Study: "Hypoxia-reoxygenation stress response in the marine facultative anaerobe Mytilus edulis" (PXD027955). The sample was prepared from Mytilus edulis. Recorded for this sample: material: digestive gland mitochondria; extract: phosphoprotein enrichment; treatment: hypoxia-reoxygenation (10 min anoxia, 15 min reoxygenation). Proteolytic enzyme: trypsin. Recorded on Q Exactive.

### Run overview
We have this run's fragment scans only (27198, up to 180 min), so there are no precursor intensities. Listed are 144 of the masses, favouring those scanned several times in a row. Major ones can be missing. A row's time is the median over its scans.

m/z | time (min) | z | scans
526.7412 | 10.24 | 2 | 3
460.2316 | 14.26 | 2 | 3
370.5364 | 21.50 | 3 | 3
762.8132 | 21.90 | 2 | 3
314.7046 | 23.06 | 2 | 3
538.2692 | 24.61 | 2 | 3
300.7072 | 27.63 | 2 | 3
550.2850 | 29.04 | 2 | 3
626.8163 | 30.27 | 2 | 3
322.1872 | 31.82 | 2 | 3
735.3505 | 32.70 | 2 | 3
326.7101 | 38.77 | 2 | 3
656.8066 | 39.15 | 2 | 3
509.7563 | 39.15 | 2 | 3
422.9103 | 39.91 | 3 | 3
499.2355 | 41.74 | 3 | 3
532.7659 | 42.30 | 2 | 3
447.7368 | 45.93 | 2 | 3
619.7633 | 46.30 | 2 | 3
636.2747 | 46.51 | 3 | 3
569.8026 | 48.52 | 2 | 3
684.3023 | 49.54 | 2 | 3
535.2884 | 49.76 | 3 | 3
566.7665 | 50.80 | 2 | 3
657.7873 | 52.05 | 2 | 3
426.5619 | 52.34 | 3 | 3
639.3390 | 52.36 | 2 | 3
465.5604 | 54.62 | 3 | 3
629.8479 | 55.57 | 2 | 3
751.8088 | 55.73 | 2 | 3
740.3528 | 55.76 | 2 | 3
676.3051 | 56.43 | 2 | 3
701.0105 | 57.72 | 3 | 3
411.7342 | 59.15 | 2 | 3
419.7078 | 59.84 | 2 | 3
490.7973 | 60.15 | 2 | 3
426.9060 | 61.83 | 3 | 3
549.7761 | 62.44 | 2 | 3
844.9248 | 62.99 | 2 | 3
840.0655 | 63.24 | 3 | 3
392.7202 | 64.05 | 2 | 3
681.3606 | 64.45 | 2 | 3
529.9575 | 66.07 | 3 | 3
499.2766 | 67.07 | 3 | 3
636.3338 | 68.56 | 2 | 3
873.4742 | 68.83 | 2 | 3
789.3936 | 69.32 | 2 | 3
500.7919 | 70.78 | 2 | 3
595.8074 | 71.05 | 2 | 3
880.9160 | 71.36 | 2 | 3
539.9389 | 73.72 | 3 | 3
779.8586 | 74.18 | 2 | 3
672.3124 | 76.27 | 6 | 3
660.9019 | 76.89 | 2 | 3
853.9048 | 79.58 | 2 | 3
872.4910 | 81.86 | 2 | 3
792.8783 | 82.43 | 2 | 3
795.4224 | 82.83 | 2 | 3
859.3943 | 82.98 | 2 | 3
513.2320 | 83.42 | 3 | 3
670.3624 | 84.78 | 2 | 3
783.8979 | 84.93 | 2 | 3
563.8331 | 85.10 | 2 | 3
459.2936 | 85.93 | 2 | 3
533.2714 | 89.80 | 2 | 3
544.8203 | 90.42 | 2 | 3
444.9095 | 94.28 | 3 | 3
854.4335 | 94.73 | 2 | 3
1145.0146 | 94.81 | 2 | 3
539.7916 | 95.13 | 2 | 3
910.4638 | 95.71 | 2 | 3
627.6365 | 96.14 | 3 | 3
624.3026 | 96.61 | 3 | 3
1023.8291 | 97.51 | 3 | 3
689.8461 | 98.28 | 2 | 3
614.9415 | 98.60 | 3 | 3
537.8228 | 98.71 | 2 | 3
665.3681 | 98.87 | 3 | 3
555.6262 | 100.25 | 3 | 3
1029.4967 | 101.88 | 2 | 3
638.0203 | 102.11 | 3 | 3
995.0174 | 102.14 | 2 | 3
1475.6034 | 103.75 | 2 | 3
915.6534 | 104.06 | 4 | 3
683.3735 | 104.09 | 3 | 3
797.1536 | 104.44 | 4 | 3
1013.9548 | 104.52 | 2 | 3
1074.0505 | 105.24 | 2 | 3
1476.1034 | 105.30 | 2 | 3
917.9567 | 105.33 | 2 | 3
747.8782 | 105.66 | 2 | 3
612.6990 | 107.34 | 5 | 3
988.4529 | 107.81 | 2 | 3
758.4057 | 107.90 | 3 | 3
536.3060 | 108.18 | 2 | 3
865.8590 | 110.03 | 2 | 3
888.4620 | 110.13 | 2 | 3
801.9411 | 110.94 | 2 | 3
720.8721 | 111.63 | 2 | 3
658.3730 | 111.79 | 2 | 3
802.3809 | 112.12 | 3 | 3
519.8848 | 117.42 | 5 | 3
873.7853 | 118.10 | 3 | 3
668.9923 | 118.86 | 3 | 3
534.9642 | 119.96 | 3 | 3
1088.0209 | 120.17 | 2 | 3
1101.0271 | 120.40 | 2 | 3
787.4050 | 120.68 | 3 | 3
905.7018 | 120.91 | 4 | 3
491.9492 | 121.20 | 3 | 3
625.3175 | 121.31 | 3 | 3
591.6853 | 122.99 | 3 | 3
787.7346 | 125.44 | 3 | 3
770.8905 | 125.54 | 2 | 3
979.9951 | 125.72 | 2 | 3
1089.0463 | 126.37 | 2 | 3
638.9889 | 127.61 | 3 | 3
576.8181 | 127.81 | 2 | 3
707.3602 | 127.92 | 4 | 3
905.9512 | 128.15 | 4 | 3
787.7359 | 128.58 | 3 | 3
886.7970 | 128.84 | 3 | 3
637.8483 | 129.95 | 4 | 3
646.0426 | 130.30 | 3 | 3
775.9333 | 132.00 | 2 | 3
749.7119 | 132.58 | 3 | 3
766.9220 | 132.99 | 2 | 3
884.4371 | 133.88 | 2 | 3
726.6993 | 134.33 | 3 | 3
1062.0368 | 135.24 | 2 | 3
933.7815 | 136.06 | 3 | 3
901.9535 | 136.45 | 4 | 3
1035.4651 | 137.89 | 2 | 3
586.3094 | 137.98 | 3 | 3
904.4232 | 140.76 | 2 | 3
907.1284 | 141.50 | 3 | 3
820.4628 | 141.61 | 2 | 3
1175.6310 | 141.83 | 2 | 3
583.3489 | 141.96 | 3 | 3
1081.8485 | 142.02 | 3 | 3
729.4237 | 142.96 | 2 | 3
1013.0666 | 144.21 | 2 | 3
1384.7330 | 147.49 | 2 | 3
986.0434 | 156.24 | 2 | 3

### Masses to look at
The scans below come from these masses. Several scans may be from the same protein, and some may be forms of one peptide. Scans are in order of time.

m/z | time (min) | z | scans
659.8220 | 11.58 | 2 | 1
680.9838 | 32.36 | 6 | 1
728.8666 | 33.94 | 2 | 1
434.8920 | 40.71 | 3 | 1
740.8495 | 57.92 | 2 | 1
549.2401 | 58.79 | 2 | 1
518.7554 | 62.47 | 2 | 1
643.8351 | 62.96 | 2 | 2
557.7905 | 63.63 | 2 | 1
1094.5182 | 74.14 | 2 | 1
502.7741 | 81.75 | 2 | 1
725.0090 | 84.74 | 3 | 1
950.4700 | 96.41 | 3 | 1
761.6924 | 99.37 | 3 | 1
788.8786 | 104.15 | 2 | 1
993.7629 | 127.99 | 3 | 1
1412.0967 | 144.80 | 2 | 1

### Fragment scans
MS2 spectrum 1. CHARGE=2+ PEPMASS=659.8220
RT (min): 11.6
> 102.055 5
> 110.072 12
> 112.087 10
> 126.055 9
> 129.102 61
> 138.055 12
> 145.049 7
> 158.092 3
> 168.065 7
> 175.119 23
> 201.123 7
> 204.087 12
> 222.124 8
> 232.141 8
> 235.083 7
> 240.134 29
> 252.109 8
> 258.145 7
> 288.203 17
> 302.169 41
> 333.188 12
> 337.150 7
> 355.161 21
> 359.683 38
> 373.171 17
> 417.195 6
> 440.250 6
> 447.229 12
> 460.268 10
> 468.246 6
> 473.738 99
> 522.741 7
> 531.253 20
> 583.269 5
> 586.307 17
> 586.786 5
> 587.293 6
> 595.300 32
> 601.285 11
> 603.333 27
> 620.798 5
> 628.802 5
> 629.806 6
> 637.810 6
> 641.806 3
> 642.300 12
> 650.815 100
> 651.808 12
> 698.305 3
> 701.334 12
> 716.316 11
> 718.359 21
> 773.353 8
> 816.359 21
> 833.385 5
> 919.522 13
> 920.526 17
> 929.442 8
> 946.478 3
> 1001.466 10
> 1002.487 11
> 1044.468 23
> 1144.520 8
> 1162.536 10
Ranked matches: none found

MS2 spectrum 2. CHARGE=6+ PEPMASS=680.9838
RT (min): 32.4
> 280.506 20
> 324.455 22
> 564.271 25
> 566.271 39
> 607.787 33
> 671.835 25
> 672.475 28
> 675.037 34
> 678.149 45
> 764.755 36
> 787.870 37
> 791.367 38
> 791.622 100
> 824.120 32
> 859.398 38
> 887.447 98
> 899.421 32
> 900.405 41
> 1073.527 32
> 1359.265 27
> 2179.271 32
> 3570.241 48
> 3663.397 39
Ranked matches: not identified

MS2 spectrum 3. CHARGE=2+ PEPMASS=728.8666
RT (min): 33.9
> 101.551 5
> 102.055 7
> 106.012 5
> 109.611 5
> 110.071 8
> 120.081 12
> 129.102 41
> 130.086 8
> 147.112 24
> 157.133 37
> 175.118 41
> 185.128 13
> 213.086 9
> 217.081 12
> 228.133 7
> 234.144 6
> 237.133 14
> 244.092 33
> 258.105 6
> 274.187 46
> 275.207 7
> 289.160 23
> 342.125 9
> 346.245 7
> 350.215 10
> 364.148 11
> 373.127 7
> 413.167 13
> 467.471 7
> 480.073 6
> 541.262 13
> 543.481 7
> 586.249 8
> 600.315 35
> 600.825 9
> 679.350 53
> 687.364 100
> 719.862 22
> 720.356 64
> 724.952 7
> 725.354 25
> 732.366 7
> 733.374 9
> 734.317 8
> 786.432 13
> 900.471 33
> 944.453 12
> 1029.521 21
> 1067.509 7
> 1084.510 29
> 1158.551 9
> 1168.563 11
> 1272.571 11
Ranked matches:
1. ALNEENVPDEAKK: very high
What each peak is: 102.055 is Imm-E, 129.102 is y1-H2O, 130.086 is y1-NH3, 147.112 is y1, 157.133 is a2, 185.128 is b2, 275.207 is y2, 342.125 is int PDE, 346.245 is y3, 413.167 is int PDEA, 541.262 is int PDEAK, 687.364 is y6, 719.862 is parent-H2O++, 720.356 is parent-NH3++, 786.432 is y7, 900.471 is y8, 1029.521 is y9, 1158.551 is y10

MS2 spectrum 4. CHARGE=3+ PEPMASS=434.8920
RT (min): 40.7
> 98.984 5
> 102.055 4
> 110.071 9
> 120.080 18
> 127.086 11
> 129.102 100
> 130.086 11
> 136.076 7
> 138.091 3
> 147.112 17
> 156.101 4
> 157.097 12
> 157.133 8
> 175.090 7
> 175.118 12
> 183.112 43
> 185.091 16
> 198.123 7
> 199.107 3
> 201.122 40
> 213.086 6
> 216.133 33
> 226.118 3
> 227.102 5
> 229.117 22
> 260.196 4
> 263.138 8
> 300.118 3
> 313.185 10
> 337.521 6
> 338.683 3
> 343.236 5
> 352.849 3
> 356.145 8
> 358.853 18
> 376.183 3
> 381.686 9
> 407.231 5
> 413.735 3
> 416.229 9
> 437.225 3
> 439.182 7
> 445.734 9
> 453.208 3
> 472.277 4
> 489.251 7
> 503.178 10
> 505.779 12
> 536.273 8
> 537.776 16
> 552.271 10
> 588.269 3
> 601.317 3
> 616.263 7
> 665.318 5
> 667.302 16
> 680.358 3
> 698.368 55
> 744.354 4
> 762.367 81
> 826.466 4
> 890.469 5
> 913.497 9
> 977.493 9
Ranked matches:
1. LDPSKPEEM(ox)IK: very high
What each peak is: 102.055 is Imm-E, 129.102 is y1-H2O, 130.086 is y1-NH3, 147.112 is y1, 201.122 is a2, 229.117 is b2, 260.196 is y2, 300.118 is int DPS, 313.185 is int PSK, 356.145 is int PEE, 358.853 is y9+++, 381.686 is y6++, 407.231 is y3, 413.735 is y7-CH4SO++, 437.225 is y7-NH3++, 445.734 is y7++, 472.277 is y4-CH4SO, 489.251 is y8++, 503.178 is int PEEM(ox), 505.779 is y9-CH4SO++, 536.273 is y4, 537.776 is y9++, 601.317 is y5-CH4SO, 616.263 is int PEEM(ox)I, 665.318 is y5, 698.368 is y6-CH4SO, 744.354 is y6-H2O, 762.367 is y6, 826.466 is y7-CH4SO, 890.469 is y7, 913.497 is y8-CH4SO, 977.493 is y8

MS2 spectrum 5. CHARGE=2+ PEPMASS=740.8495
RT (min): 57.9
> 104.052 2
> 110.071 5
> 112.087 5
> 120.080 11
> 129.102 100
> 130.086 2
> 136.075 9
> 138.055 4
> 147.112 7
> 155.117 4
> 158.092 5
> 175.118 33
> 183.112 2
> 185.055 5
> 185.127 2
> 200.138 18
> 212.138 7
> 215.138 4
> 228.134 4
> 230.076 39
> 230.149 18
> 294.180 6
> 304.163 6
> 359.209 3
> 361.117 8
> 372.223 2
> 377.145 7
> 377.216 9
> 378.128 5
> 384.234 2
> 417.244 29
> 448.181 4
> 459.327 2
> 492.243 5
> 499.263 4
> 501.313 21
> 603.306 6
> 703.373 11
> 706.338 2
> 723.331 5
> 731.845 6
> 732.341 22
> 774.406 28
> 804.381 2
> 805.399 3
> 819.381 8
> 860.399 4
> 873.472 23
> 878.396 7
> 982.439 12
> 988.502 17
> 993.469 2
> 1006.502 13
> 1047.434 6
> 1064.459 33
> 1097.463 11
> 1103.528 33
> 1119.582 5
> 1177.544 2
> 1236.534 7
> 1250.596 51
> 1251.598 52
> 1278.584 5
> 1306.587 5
Ranked matches:
1. NIRDYSEADLER: high
What each peak is: 112.087 is Imm-R-NH3, 136.075 is Imm-Y, 158.092 is y1-NH3, 175.118 is y1, 200.138 is a2, 228.134 is b2, 304.163 is y2, 384.234 is b3, 417.244 is y3, 499.263 is b4, 603.306 is y5, 731.845 is parent-H2O++, 819.381 is y7, 878.396 is b7, 982.439 is y8, 1047.434 is b9-NH3, 1064.459 is b9, 1097.463 is y9, 1177.544 is b10, 1236.534 is y10-NH3, 1278.584 is a11, 1306.587 is b11
Looks chimeric with: TKFDDVASDQVVR, charge 2, m/z 740.37; its peaks: 230.149 is b2, 377.216 is b3, 492.243 is b4, 501.313 is y4, 703.373 is y6, 706.338 is b6, 774.406 is y7, 873.472 is y8, 988.502 is y9, 1103.528 is y10, 1250.596 is y11

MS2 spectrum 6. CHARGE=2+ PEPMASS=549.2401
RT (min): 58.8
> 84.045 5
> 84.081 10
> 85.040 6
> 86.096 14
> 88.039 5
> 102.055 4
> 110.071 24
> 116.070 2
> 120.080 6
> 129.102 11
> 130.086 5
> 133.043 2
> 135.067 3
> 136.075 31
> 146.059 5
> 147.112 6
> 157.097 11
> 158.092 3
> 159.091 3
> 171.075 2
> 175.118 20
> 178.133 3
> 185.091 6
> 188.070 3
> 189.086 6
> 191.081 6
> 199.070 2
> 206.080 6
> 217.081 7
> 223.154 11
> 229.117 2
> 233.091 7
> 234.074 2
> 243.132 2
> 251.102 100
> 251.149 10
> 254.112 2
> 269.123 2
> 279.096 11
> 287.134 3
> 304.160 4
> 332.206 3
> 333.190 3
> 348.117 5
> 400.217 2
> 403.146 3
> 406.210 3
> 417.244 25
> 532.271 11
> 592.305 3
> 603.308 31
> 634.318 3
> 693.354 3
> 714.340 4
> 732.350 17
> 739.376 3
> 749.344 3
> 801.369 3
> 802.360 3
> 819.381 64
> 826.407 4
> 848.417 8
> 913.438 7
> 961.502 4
Compared with scan 5, this peptide measures about 383.22 Da lighter. Recurring here: that scan's y1, y2, y3, y5 and y7.
Ranked matches:
1. DYSEADLER: very high
What each peak is: 84.045 is Imm-E-H2O, 86.096 is Imm-L/I, 88.039 is a1, 102.055 is Imm-E, 136.075 is Imm-Y, 158.092 is y1-NH3, 175.118 is y1, 189.086 is int SE-CO, 199.070 is int SE-H2O, 217.081 is int SE, 229.117 is int DL, 243.132 is int LE, 251.102 is a2, 279.096 is b2, 287.134 is y2-NH3, 304.160 is y2, 348.117 is b3-H2O, 400.217 is y3-NH3, 403.146 is int SEAD, 417.244 is y3, 532.271 is y4, 603.308 is y5, 714.340 is y6-H2O, 732.350 is y6, 801.369 is y7-H2O, 802.360 is y7-NH3, 819.381 is y7

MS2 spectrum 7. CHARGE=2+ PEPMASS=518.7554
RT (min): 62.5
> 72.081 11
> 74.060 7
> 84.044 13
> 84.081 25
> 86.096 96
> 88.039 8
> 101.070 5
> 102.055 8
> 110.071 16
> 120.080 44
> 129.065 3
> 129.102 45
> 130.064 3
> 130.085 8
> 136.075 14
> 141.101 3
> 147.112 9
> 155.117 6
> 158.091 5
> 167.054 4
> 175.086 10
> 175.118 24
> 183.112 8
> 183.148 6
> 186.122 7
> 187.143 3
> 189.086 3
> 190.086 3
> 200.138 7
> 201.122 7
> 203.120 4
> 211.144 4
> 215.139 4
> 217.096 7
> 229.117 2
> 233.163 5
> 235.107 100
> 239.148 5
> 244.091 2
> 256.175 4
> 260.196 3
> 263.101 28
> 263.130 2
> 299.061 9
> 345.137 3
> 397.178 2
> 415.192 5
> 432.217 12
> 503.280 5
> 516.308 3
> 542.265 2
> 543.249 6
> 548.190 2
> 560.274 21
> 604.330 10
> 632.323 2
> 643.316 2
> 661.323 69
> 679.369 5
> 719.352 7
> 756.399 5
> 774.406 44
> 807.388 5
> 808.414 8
Ranked matches:
1. DFLTQQER: very high
What each peak is: 74.060 is Imm-T, 84.044 is Imm-E-H2O, 86.096 is Imm-L/I, 88.039 is a1, 101.070 is Imm-Q, 102.055 is Imm-E, 120.080 is Imm-F, 158.091 is y1-NH3, 175.118 is y1, 187.143 is int LT-CO, 215.139 is int LT, 235.107 is a2, 263.101 is b2, 415.192 is y3-NH3, 432.217 is y3, 542.265 is y4-H2O, 543.249 is y4-NH3, 560.274 is y4, 643.316 is y5-H2O, 661.323 is y5, 756.399 is y6-H2O, 774.406 is y6

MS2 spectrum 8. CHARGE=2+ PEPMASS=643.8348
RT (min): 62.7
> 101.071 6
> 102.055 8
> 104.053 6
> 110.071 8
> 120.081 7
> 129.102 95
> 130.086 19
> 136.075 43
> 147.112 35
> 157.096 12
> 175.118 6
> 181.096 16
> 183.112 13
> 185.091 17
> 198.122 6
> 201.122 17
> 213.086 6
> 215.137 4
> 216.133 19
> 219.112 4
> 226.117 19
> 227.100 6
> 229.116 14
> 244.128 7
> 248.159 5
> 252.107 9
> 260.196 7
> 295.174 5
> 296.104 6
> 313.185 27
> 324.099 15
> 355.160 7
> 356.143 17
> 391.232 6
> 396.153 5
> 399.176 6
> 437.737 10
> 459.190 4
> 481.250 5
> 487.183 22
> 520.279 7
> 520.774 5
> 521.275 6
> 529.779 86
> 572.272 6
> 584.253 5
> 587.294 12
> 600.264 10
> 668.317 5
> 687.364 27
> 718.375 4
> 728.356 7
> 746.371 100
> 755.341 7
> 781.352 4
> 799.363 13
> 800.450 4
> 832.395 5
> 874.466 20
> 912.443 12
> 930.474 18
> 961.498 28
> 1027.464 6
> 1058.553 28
Compared with scan 4, the neutral mass is about 16.00 Da lighter. The peaks in common include that scan's b2, y1 and y2. Moved by the same mass, divided by the ion's charge: scan 4's y3 to 391.232, y4 to 520.279, y6 to 746.371, y7 to 874.466, y7++ to 437.737.
Ranked matches:
1. LDPSKPEEMIK: very high
What each peak is: 102.055 is Imm-E, 104.053 is Imm-M, 129.102 is y1-H2O, 130.086 is y1-NH3, 147.112 is y1, 157.096 is int PS-CO, 185.091 is int PS, 198.122 is int SK-H2O, 201.122 is a2, 213.086 is int DP, 216.133 is int SK, 227.100 is int PE, 229.116 is b2, 260.196 is y2, 295.174 is int PSK-H2O, 313.185 is int PSK, 356.143 is int PEE, 391.232 is y3, 437.737 is y7++, 481.250 is y8++, 487.183 is int PEEM, 520.279 is y4, 520.774 is y9-H2O++, 521.275 is y9-H2O++ M+1, 529.779 is y9++, 587.294 is y10++, 600.264 is int PEEMI, 728.356 is y6-H2O, 746.371 is y6, 874.466 is y7, 961.498 is y8, 1027.464 is b9, 1058.553 is y9

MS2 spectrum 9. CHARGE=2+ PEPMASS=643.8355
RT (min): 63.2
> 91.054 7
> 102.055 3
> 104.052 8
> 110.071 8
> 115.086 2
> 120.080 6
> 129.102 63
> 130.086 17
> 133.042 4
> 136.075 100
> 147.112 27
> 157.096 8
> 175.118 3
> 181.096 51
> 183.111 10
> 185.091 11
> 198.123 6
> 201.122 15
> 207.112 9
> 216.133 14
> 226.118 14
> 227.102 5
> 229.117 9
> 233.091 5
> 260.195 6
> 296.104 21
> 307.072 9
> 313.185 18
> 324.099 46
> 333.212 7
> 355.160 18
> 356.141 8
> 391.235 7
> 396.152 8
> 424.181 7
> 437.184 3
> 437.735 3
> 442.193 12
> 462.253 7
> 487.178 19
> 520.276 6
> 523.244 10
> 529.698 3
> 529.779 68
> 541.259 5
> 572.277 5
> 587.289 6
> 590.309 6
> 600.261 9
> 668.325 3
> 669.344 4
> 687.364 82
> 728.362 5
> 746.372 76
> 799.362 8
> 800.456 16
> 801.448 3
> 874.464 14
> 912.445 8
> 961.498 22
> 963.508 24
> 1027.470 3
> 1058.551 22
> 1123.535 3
Same precursor as scan 8. Shared peaks include scan 8's y4, y6, y7, y7++, y8, y9, y9++ and y10++.
Ranked matches:
1. LDPSKPEEMIK: very high
What each peak is: 102.055 is Imm-E, 104.052 is Imm-M, 129.102 is y1-H2O, 130.086 is y1-NH3, 147.112 is y1, 201.122 is a2, 229.117 is b2, 260.195 is y2, 313.185 is int PSK, 356.141 is int PEE, 391.235 is y3, 437.735 is y7++, 520.276 is y4, 529.779 is y9++, 587.289 is y10++, 668.325 is int PSKPEE, 728.362 is y6-H2O, 746.372 is y6, 874.464 is y7, 961.498 is y8, 1027.470 is b9, 1058.551 is y9, 1123.535 is b10-NH3
Looks chimeric with: YC(cam)YLPQESVK, charge 2, m/z 643.81; its peaks: 324.099 is b2, 333.212 is y3, 462.253 is y4, 590.309 is y5, 687.364 is y6, 963.508 is y8

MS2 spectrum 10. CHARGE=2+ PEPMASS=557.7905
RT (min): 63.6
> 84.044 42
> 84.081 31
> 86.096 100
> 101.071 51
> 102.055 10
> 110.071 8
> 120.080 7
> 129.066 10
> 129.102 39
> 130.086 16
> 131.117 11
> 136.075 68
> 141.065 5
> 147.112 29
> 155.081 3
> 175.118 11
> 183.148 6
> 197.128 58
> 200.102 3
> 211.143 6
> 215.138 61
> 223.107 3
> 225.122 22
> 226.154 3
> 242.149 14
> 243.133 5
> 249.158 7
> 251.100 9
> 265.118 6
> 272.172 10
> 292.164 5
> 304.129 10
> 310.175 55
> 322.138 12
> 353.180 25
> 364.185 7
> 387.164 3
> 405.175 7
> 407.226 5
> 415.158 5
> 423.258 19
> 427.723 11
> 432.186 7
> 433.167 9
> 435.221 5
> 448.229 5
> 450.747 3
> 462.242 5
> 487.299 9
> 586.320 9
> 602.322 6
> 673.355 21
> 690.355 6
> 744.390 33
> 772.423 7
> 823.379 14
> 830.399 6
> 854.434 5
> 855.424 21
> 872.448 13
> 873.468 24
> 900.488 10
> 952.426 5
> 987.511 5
Ranked matches:
1. ELQASYIYK: very high
What each peak is: 84.044 is Imm-E-H2O, 84.081 is Imm-K-NH3, 86.096 is Imm-L/I, 101.071 is Imm-Q, 102.055 is a1, 129.102 is y1-H2O, 130.086 is y1-NH3, 136.075 is Imm-Y, 147.112 is y1, 200.102 is int QA, 215.138 is a2, 223.107 is int SY-CO, 225.122 is b2-H2O, 242.149 is int LQ, 243.133 is b2, 251.100 is int SY, 292.164 is y2-H2O, 304.129 is int ASY-H2O, 310.175 is y2, 322.138 is int ASY, 353.180 is b3-H2O, 364.185 is y6-NH3++, 423.258 is y3, 427.723 is y7-H2O++, 435.221 is int ASYI, 586.320 is y4, 673.355 is y5, 744.390 is y6, 854.434 is y7-H2O, 855.424 is y7-NH3, 872.448 is y7

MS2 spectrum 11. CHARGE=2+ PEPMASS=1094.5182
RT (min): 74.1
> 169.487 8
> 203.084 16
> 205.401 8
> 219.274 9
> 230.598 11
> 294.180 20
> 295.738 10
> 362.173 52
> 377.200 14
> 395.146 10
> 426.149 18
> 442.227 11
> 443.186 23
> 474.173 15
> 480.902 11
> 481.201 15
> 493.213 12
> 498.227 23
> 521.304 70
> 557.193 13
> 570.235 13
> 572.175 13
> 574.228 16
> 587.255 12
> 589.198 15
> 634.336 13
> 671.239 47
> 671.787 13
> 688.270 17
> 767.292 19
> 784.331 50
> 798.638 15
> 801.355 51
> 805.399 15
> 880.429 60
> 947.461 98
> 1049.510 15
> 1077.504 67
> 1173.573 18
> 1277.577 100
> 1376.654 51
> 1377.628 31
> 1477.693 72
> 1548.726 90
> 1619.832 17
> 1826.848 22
Ranked matches:
1. TLM(ox)MFATVSENPSEKETEK: high
What each peak is: 362.173 is b3, 377.200 is y3, 426.149 is int M(ox)MF, 442.227 is int PSEK, 493.213 is b4, 634.336 is y5, 947.461 is y8, 1277.577 is y11, 1376.654 is y12, 1477.693 is y13, 1548.726 is y14, 1826.848 is y16

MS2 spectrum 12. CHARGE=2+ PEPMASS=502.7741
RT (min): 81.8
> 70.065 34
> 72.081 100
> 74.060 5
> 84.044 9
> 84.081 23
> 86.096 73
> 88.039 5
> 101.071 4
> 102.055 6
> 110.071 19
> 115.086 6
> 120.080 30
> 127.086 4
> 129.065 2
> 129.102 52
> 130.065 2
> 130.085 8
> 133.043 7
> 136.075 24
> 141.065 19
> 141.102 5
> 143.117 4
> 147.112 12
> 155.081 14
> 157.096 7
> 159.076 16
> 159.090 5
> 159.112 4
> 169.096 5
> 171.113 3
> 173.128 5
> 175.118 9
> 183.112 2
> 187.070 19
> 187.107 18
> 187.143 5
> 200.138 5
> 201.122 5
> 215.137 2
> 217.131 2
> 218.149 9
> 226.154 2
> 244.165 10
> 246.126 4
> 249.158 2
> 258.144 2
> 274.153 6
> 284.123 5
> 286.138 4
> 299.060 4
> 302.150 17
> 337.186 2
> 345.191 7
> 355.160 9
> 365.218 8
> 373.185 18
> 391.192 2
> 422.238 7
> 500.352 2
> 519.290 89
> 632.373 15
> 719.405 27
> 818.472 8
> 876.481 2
Ranked matches:
1. ADVSLPGFAK: very high
What each peak is: 70.065 is Imm-P, 72.081 is Imm-V, 84.081 is Imm-K-NH3, 86.096 is Imm-L/I, 88.039 is Imm-D, 120.080 is Imm-F, 127.086 is int PG-CO, 129.102 is y1-H2O, 130.085 is y1-NH3, 147.112 is y1, 155.081 is int PG, 159.076 is a2, 159.112 is int VS-CO, 169.096 is int VS-H2O, 187.070 is b2, 187.107 is int VS, 200.138 is y2-H2O, 201.122 is y2-NH3, 218.149 is y2, 258.144 is a3, 286.138 is b3, 302.150 is int PGF, 355.160 is b4-H2O, 365.218 is y3, 373.185 is int PGFA, 422.238 is y4, 519.290 is y5, 632.373 is y6, 719.405 is y7, 818.472 is y8

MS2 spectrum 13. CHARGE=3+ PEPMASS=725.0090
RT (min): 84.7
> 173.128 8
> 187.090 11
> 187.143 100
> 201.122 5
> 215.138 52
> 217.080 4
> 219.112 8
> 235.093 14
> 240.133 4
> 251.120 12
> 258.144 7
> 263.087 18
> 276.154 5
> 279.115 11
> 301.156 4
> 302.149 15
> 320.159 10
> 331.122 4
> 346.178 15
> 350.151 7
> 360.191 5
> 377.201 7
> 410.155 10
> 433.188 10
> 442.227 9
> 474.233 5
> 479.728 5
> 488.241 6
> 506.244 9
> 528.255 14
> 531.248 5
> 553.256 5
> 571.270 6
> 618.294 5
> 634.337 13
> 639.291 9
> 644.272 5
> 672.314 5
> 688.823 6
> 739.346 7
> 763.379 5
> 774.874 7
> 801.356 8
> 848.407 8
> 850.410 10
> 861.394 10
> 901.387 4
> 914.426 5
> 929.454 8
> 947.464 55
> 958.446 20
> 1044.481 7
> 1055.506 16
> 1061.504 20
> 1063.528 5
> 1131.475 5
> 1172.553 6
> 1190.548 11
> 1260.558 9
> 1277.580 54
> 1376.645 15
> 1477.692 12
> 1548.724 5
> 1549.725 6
Ranked matches:
1. TLMMFATVSENPSEKETEK with an M+1 precursor: very high
What each peak is: 173.128 is int TV-CO, 187.143 is a2, 201.122 is int TV, 215.138 is b2, 217.080 is int SE, 219.112 is int FA, 235.093 is int MM-CO, 251.120 is int MF-CO, 258.144 is y2-H2O, 263.087 is int MM, 276.154 is y2, 279.115 is int MF, 302.149 is int FAT-H2O, 320.159 is int FAT, 331.122 is int SEN, 346.178 is b3, 350.151 is int MFA, 377.201 is y3, 410.155 is int MMF, 442.227 is int PSEK, 474.233 is y8++, 506.244 is y4, 571.270 is int PSEKE, 634.337 is y5, 639.291 is y11++, 672.314 is int PSEKET, 688.823 is y12++, 739.346 is y13++, 763.379 is y6, 774.874 is y14++, 848.407 is y15++, 850.410 is y7, 929.454 is y8-H2O, 947.464 is y8, 1044.481 is y9-NH3, 1061.504 is y9, 1190.548 is y10, 1260.558 is y11-NH3, 1277.580 is y11, 1376.645 is y12, 1477.692 is y13, 1548.724 is y14, 1549.725 is y14 M+1

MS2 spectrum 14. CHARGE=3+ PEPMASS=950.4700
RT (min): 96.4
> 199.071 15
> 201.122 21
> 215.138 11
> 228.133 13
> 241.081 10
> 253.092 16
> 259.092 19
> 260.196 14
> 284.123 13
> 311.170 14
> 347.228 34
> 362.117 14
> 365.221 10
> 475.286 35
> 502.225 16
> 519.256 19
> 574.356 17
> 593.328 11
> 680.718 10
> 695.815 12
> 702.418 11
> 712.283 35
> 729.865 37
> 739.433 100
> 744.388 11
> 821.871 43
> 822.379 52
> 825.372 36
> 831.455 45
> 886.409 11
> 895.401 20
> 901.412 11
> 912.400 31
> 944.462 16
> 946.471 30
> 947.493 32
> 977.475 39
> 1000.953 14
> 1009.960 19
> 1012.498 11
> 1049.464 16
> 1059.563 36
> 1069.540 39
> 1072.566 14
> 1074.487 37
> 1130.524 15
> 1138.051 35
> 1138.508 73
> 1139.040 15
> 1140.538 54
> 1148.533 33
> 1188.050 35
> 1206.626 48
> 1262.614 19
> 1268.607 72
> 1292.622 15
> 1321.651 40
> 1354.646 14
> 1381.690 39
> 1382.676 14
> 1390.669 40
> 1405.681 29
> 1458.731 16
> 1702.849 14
Ranked matches:
1. ATESDAHLSHVLEHDFLDEQVQSIK with an M+1 precursor: very high
What each peak is: 201.122 is int LS, 228.133 is int QV, 253.092 is int HD, 260.196 is y2, 284.123 is b3-H2O, 347.228 is y3, 475.286 is y4, 574.356 is y5, 702.418 is y6, 712.283 is b7, 729.865 is y12++, 821.871 is b15++, 822.379 is b15++ M+1, 825.372 is b8, 831.455 is y7, 886.409 is b16-H2O++, 895.401 is b16++, 912.400 is b9, 944.462 is parent-NH3+++, 946.471 is y8, 1012.498 is y17++, 1049.464 is b10, 1059.563 is y9, 1130.524 is b11-H2O, 1148.533 is b11, 1206.626 is y10, 1321.651 is y11, 1390.669 is b13, 1458.731 is y12

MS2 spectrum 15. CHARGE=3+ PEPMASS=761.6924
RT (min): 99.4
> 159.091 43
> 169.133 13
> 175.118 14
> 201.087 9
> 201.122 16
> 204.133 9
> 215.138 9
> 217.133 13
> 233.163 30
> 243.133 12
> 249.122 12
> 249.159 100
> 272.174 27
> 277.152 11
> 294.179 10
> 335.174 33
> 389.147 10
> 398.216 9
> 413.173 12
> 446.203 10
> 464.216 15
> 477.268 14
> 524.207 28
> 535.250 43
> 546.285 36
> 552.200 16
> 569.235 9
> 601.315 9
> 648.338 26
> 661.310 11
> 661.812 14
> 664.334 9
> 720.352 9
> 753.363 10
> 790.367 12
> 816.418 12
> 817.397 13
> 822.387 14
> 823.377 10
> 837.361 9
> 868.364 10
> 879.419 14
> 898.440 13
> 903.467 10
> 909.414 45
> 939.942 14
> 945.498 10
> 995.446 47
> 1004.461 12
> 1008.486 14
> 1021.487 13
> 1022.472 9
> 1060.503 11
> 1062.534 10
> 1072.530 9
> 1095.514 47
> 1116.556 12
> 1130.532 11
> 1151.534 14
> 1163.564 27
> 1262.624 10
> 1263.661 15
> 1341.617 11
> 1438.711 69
Ranked matches:
1. YLQSTDHPFVSVSC(pam)LAEGMK: high
What each peak is: 201.087 is int AE, 249.159 is a2, 277.152 is b2, 335.174 is y3, 389.147 is int AEGM, 446.203 is y4-H2O, 464.216 is y4, 535.250 is y5, 648.338 is y6, 822.387 is y7, 909.414 is y8, 939.942 is y17++, 995.446 is y18-NH3++, 1008.486 is y9, 1060.503 is y19++, 1095.514 is y10, 1438.711 is y13

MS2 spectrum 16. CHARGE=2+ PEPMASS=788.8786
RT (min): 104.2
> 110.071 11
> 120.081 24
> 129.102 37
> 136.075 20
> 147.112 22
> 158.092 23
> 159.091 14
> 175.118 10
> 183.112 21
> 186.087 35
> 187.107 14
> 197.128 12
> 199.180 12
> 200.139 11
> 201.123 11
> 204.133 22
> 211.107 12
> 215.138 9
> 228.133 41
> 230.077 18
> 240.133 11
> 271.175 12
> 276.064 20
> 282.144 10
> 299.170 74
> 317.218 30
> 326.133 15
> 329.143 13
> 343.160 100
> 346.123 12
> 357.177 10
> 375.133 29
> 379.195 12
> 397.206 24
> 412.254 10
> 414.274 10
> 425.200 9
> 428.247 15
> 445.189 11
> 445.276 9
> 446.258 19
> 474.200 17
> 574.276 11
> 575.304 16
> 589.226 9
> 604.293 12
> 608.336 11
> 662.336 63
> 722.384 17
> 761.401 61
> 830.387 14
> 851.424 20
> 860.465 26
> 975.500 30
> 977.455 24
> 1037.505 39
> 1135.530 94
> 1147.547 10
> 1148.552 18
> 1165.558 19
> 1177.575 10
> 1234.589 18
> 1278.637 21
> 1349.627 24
Ranked matches:
1. LNDVC(cam)DVVSEELGK: very high
What each peak is: 129.102 is y1-H2O, 147.112 is y1, 187.107 is y2-NH3, 200.139 is a2, 204.133 is y2, 211.107 is b2-NH3, 228.133 is b2, 230.077 is int ND, 276.064 is int C(cam)D, 317.218 is y3, 326.133 is b3-NH3, 329.143 is int NDV, 343.160 is b3, 346.123 is int SEE, 375.133 is int DVC(cam), 425.200 is b4-NH3, 428.247 is y4-H2O, 445.189 is int VSEE, 446.258 is y4, 474.200 is int VC(cam)DV, 575.304 is y5, 662.336 is y6, 761.401 is y7, 860.465 is y8, 975.500 is y9, 1135.530 is y10, 1234.589 is y11, 1349.627 is y12

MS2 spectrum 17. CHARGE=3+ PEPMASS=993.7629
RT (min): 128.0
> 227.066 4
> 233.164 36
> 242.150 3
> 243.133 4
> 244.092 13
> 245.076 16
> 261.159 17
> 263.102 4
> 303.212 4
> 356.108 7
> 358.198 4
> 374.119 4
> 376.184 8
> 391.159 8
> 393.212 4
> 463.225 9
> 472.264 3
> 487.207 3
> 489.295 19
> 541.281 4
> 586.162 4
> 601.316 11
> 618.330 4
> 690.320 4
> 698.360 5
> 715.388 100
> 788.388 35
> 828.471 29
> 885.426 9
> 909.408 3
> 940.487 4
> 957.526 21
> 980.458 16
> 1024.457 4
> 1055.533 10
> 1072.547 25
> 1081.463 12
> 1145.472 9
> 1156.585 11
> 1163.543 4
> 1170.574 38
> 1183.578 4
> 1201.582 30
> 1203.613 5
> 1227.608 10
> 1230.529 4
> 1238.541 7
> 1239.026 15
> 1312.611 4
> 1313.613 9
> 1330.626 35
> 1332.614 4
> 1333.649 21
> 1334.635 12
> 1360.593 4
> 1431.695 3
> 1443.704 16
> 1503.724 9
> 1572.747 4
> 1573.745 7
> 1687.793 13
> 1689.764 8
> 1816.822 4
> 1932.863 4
Ranked matches:
1. LFDQWEDNDEDELEEDELPEWKR: very high
What each peak is: 227.066 is int ED-H2O, 233.164 is a2, 243.133 is int EL, 244.092 is int DQ, 245.076 is int ED, 261.159 is b2, 263.102 is int FD, 303.212 is y2, 356.108 is int EDE-H2O, 358.198 is y5++, 374.119 is int EDE, 376.184 is b3, 391.159 is int FDQ, 472.264 is y3-NH3, 489.295 is y3, 601.316 is y4-NH3, 618.330 is y4, 690.320 is b5, 698.360 is y5-NH3, 715.388 is y5, 828.471 is y6, 940.487 is y7-NH3, 957.526 is y7, 1055.533 is y8-NH3, 1072.547 is y8, 1145.472 is y18++, 1183.578 is y9-H2O, 1201.582 is y9, 1238.541 is y19++, 1312.611 is y10-H2O, 1313.613 is y10-NH3, 1330.626 is y10, 1443.704 is y11, 1572.747 is y12, 1573.745 is y12 M+1, 1687.793 is y13, 1816.822 is y14

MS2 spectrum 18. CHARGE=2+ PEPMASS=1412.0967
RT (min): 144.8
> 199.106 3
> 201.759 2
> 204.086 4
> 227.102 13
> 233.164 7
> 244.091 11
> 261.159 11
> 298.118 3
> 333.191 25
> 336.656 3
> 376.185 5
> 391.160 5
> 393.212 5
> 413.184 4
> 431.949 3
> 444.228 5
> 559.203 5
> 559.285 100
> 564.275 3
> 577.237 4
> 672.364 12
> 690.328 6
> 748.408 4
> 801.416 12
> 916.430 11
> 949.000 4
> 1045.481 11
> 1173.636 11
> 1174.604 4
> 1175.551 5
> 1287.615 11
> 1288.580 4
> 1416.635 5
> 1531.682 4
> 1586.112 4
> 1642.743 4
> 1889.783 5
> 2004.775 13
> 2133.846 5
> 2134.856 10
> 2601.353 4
Against scan 17, the neutral mass is about 156.09 Da lighter. Recurring here: scan 17's b2, b3 and b5. Shifted by that mass: scan 17's y9 to 1045.481 (y8 here), y11 to 1287.615 (y10 here), y12 to 1416.635 (y11 here), y13 to 1531.682 (y12 here).
Ranked matches:
1. LFDQWEDNDEDELEEDELPEWK: very high
What each peak is: 199.106 is int PE-CO, 227.102 is int PE, 233.164 is a2, 244.091 is int DQ, 261.159 is b2, 333.191 is y2, 376.185 is b3, 391.160 is int FDQ, 413.184 is int PEW, 444.228 is y3-H2O, 559.285 is y4, 577.237 is int FDQW, 672.364 is y5, 690.328 is b5, 801.416 is y6, 916.430 is y7, 1045.481 is y8, 1287.615 is y10, 1416.635 is y11, 1531.682 is y12, 1642.743 is y13-H2O, 1889.783 is y15, 2004.775 is b16-H2O, 2133.846 is y17, 2134.856 is y17 M+1

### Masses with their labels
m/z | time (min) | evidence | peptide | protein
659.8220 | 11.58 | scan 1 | no label | -
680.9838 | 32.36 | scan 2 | no label | -
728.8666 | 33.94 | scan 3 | ALNEENVPDEAKK | Severin,Gelsolin-like protein 2,Gelsolin-like protein 1 (A0A8S3SJC9)
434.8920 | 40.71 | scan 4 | LDPSKPEEM(ox)IK | LRP chaperone MESD,LDLR chaperone boca (A0A8S3SQF4)
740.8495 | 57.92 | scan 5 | NIRDYSEADLER | LRP chaperone MESD,LDLR chaperone boca (A0A8S3SQF4)
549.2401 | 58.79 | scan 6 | DYSEADLER | LRP chaperone MESD,LDLR chaperone boca (A0A8S3SQF4)
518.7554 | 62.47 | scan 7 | DFLTQQER | LRP chaperone MESD,LDLR chaperone boca (A0A8S3SQF4)
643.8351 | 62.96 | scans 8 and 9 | LDPSKPEEMIK | LRP chaperone MESD,LDLR chaperone boca (A0A8S3SQF4)
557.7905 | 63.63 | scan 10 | ELQASYIYK | Ferritin (A0A8S3RBE3)
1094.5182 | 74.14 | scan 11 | TLM(ox)MFATVSENPSEKETEK | LRP chaperone MESD,LDLR chaperone boca (A0A8S3SQF4)
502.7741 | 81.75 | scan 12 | ADVSLPGFAK | Ferritin (A0A8S3RBE3)
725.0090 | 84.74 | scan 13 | TLMMFATVSENPSEKETEK with an M+1 precursor | LRP chaperone MESD,LDLR chaperone boca (A0A8S3SQF4)
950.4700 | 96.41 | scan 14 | ATESDAHLSHVLEHDFLDEQVQSIK with an M+1 precursor | Ferritin (A0A8S3RBE3)
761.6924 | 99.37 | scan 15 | YLQSTDHPFVSVSC(pam)LAEGMK | Severin,Gelsolin-like protein 2,Gelsolin-like protein 1 (A0A8S3SJC9)
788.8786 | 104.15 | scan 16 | LNDVC(cam)DVVSEELGK | Ferritin (A0A8S3RBE3)
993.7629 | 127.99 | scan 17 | LFDQWEDNDEDELEEDELPEWKR | LRP chaperone MESD,LDLR chaperone boca (A0A8S3SQF4)
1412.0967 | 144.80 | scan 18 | LFDQWEDNDEDELEEDELPEWK | LRP chaperone MESD,LDLR chaperone boca (A0A8S3SQF4)

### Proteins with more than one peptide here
- Scans 3 and 15: 2 peptides of Severin,Gelsolin-like protein 2,Gelsolin-like protein 1 (MEDL_30708, A0A8S3SJC9). These scans cover residues 980-992 and 1064-1083 of its 1093 residues.
- Scans 4, 5, 6, 7, 8, 9, 11, 13, 17 and 18: 7 peptides of LRP chaperone MESD,LDLR chaperone boca (MEDL_36422, A0A8S3SQF4). These scans cover residues 46-80, 90-100, 107-125 and 166-173 of its 240 residues.
- Scans 10, 12, 14 and 16: 4 peptides of Ferritin (MEDL_21004, A0A8S3RBE3). These scans cover residues 42-50, 59-68, 102-115 and 174-198 of its 223 residues.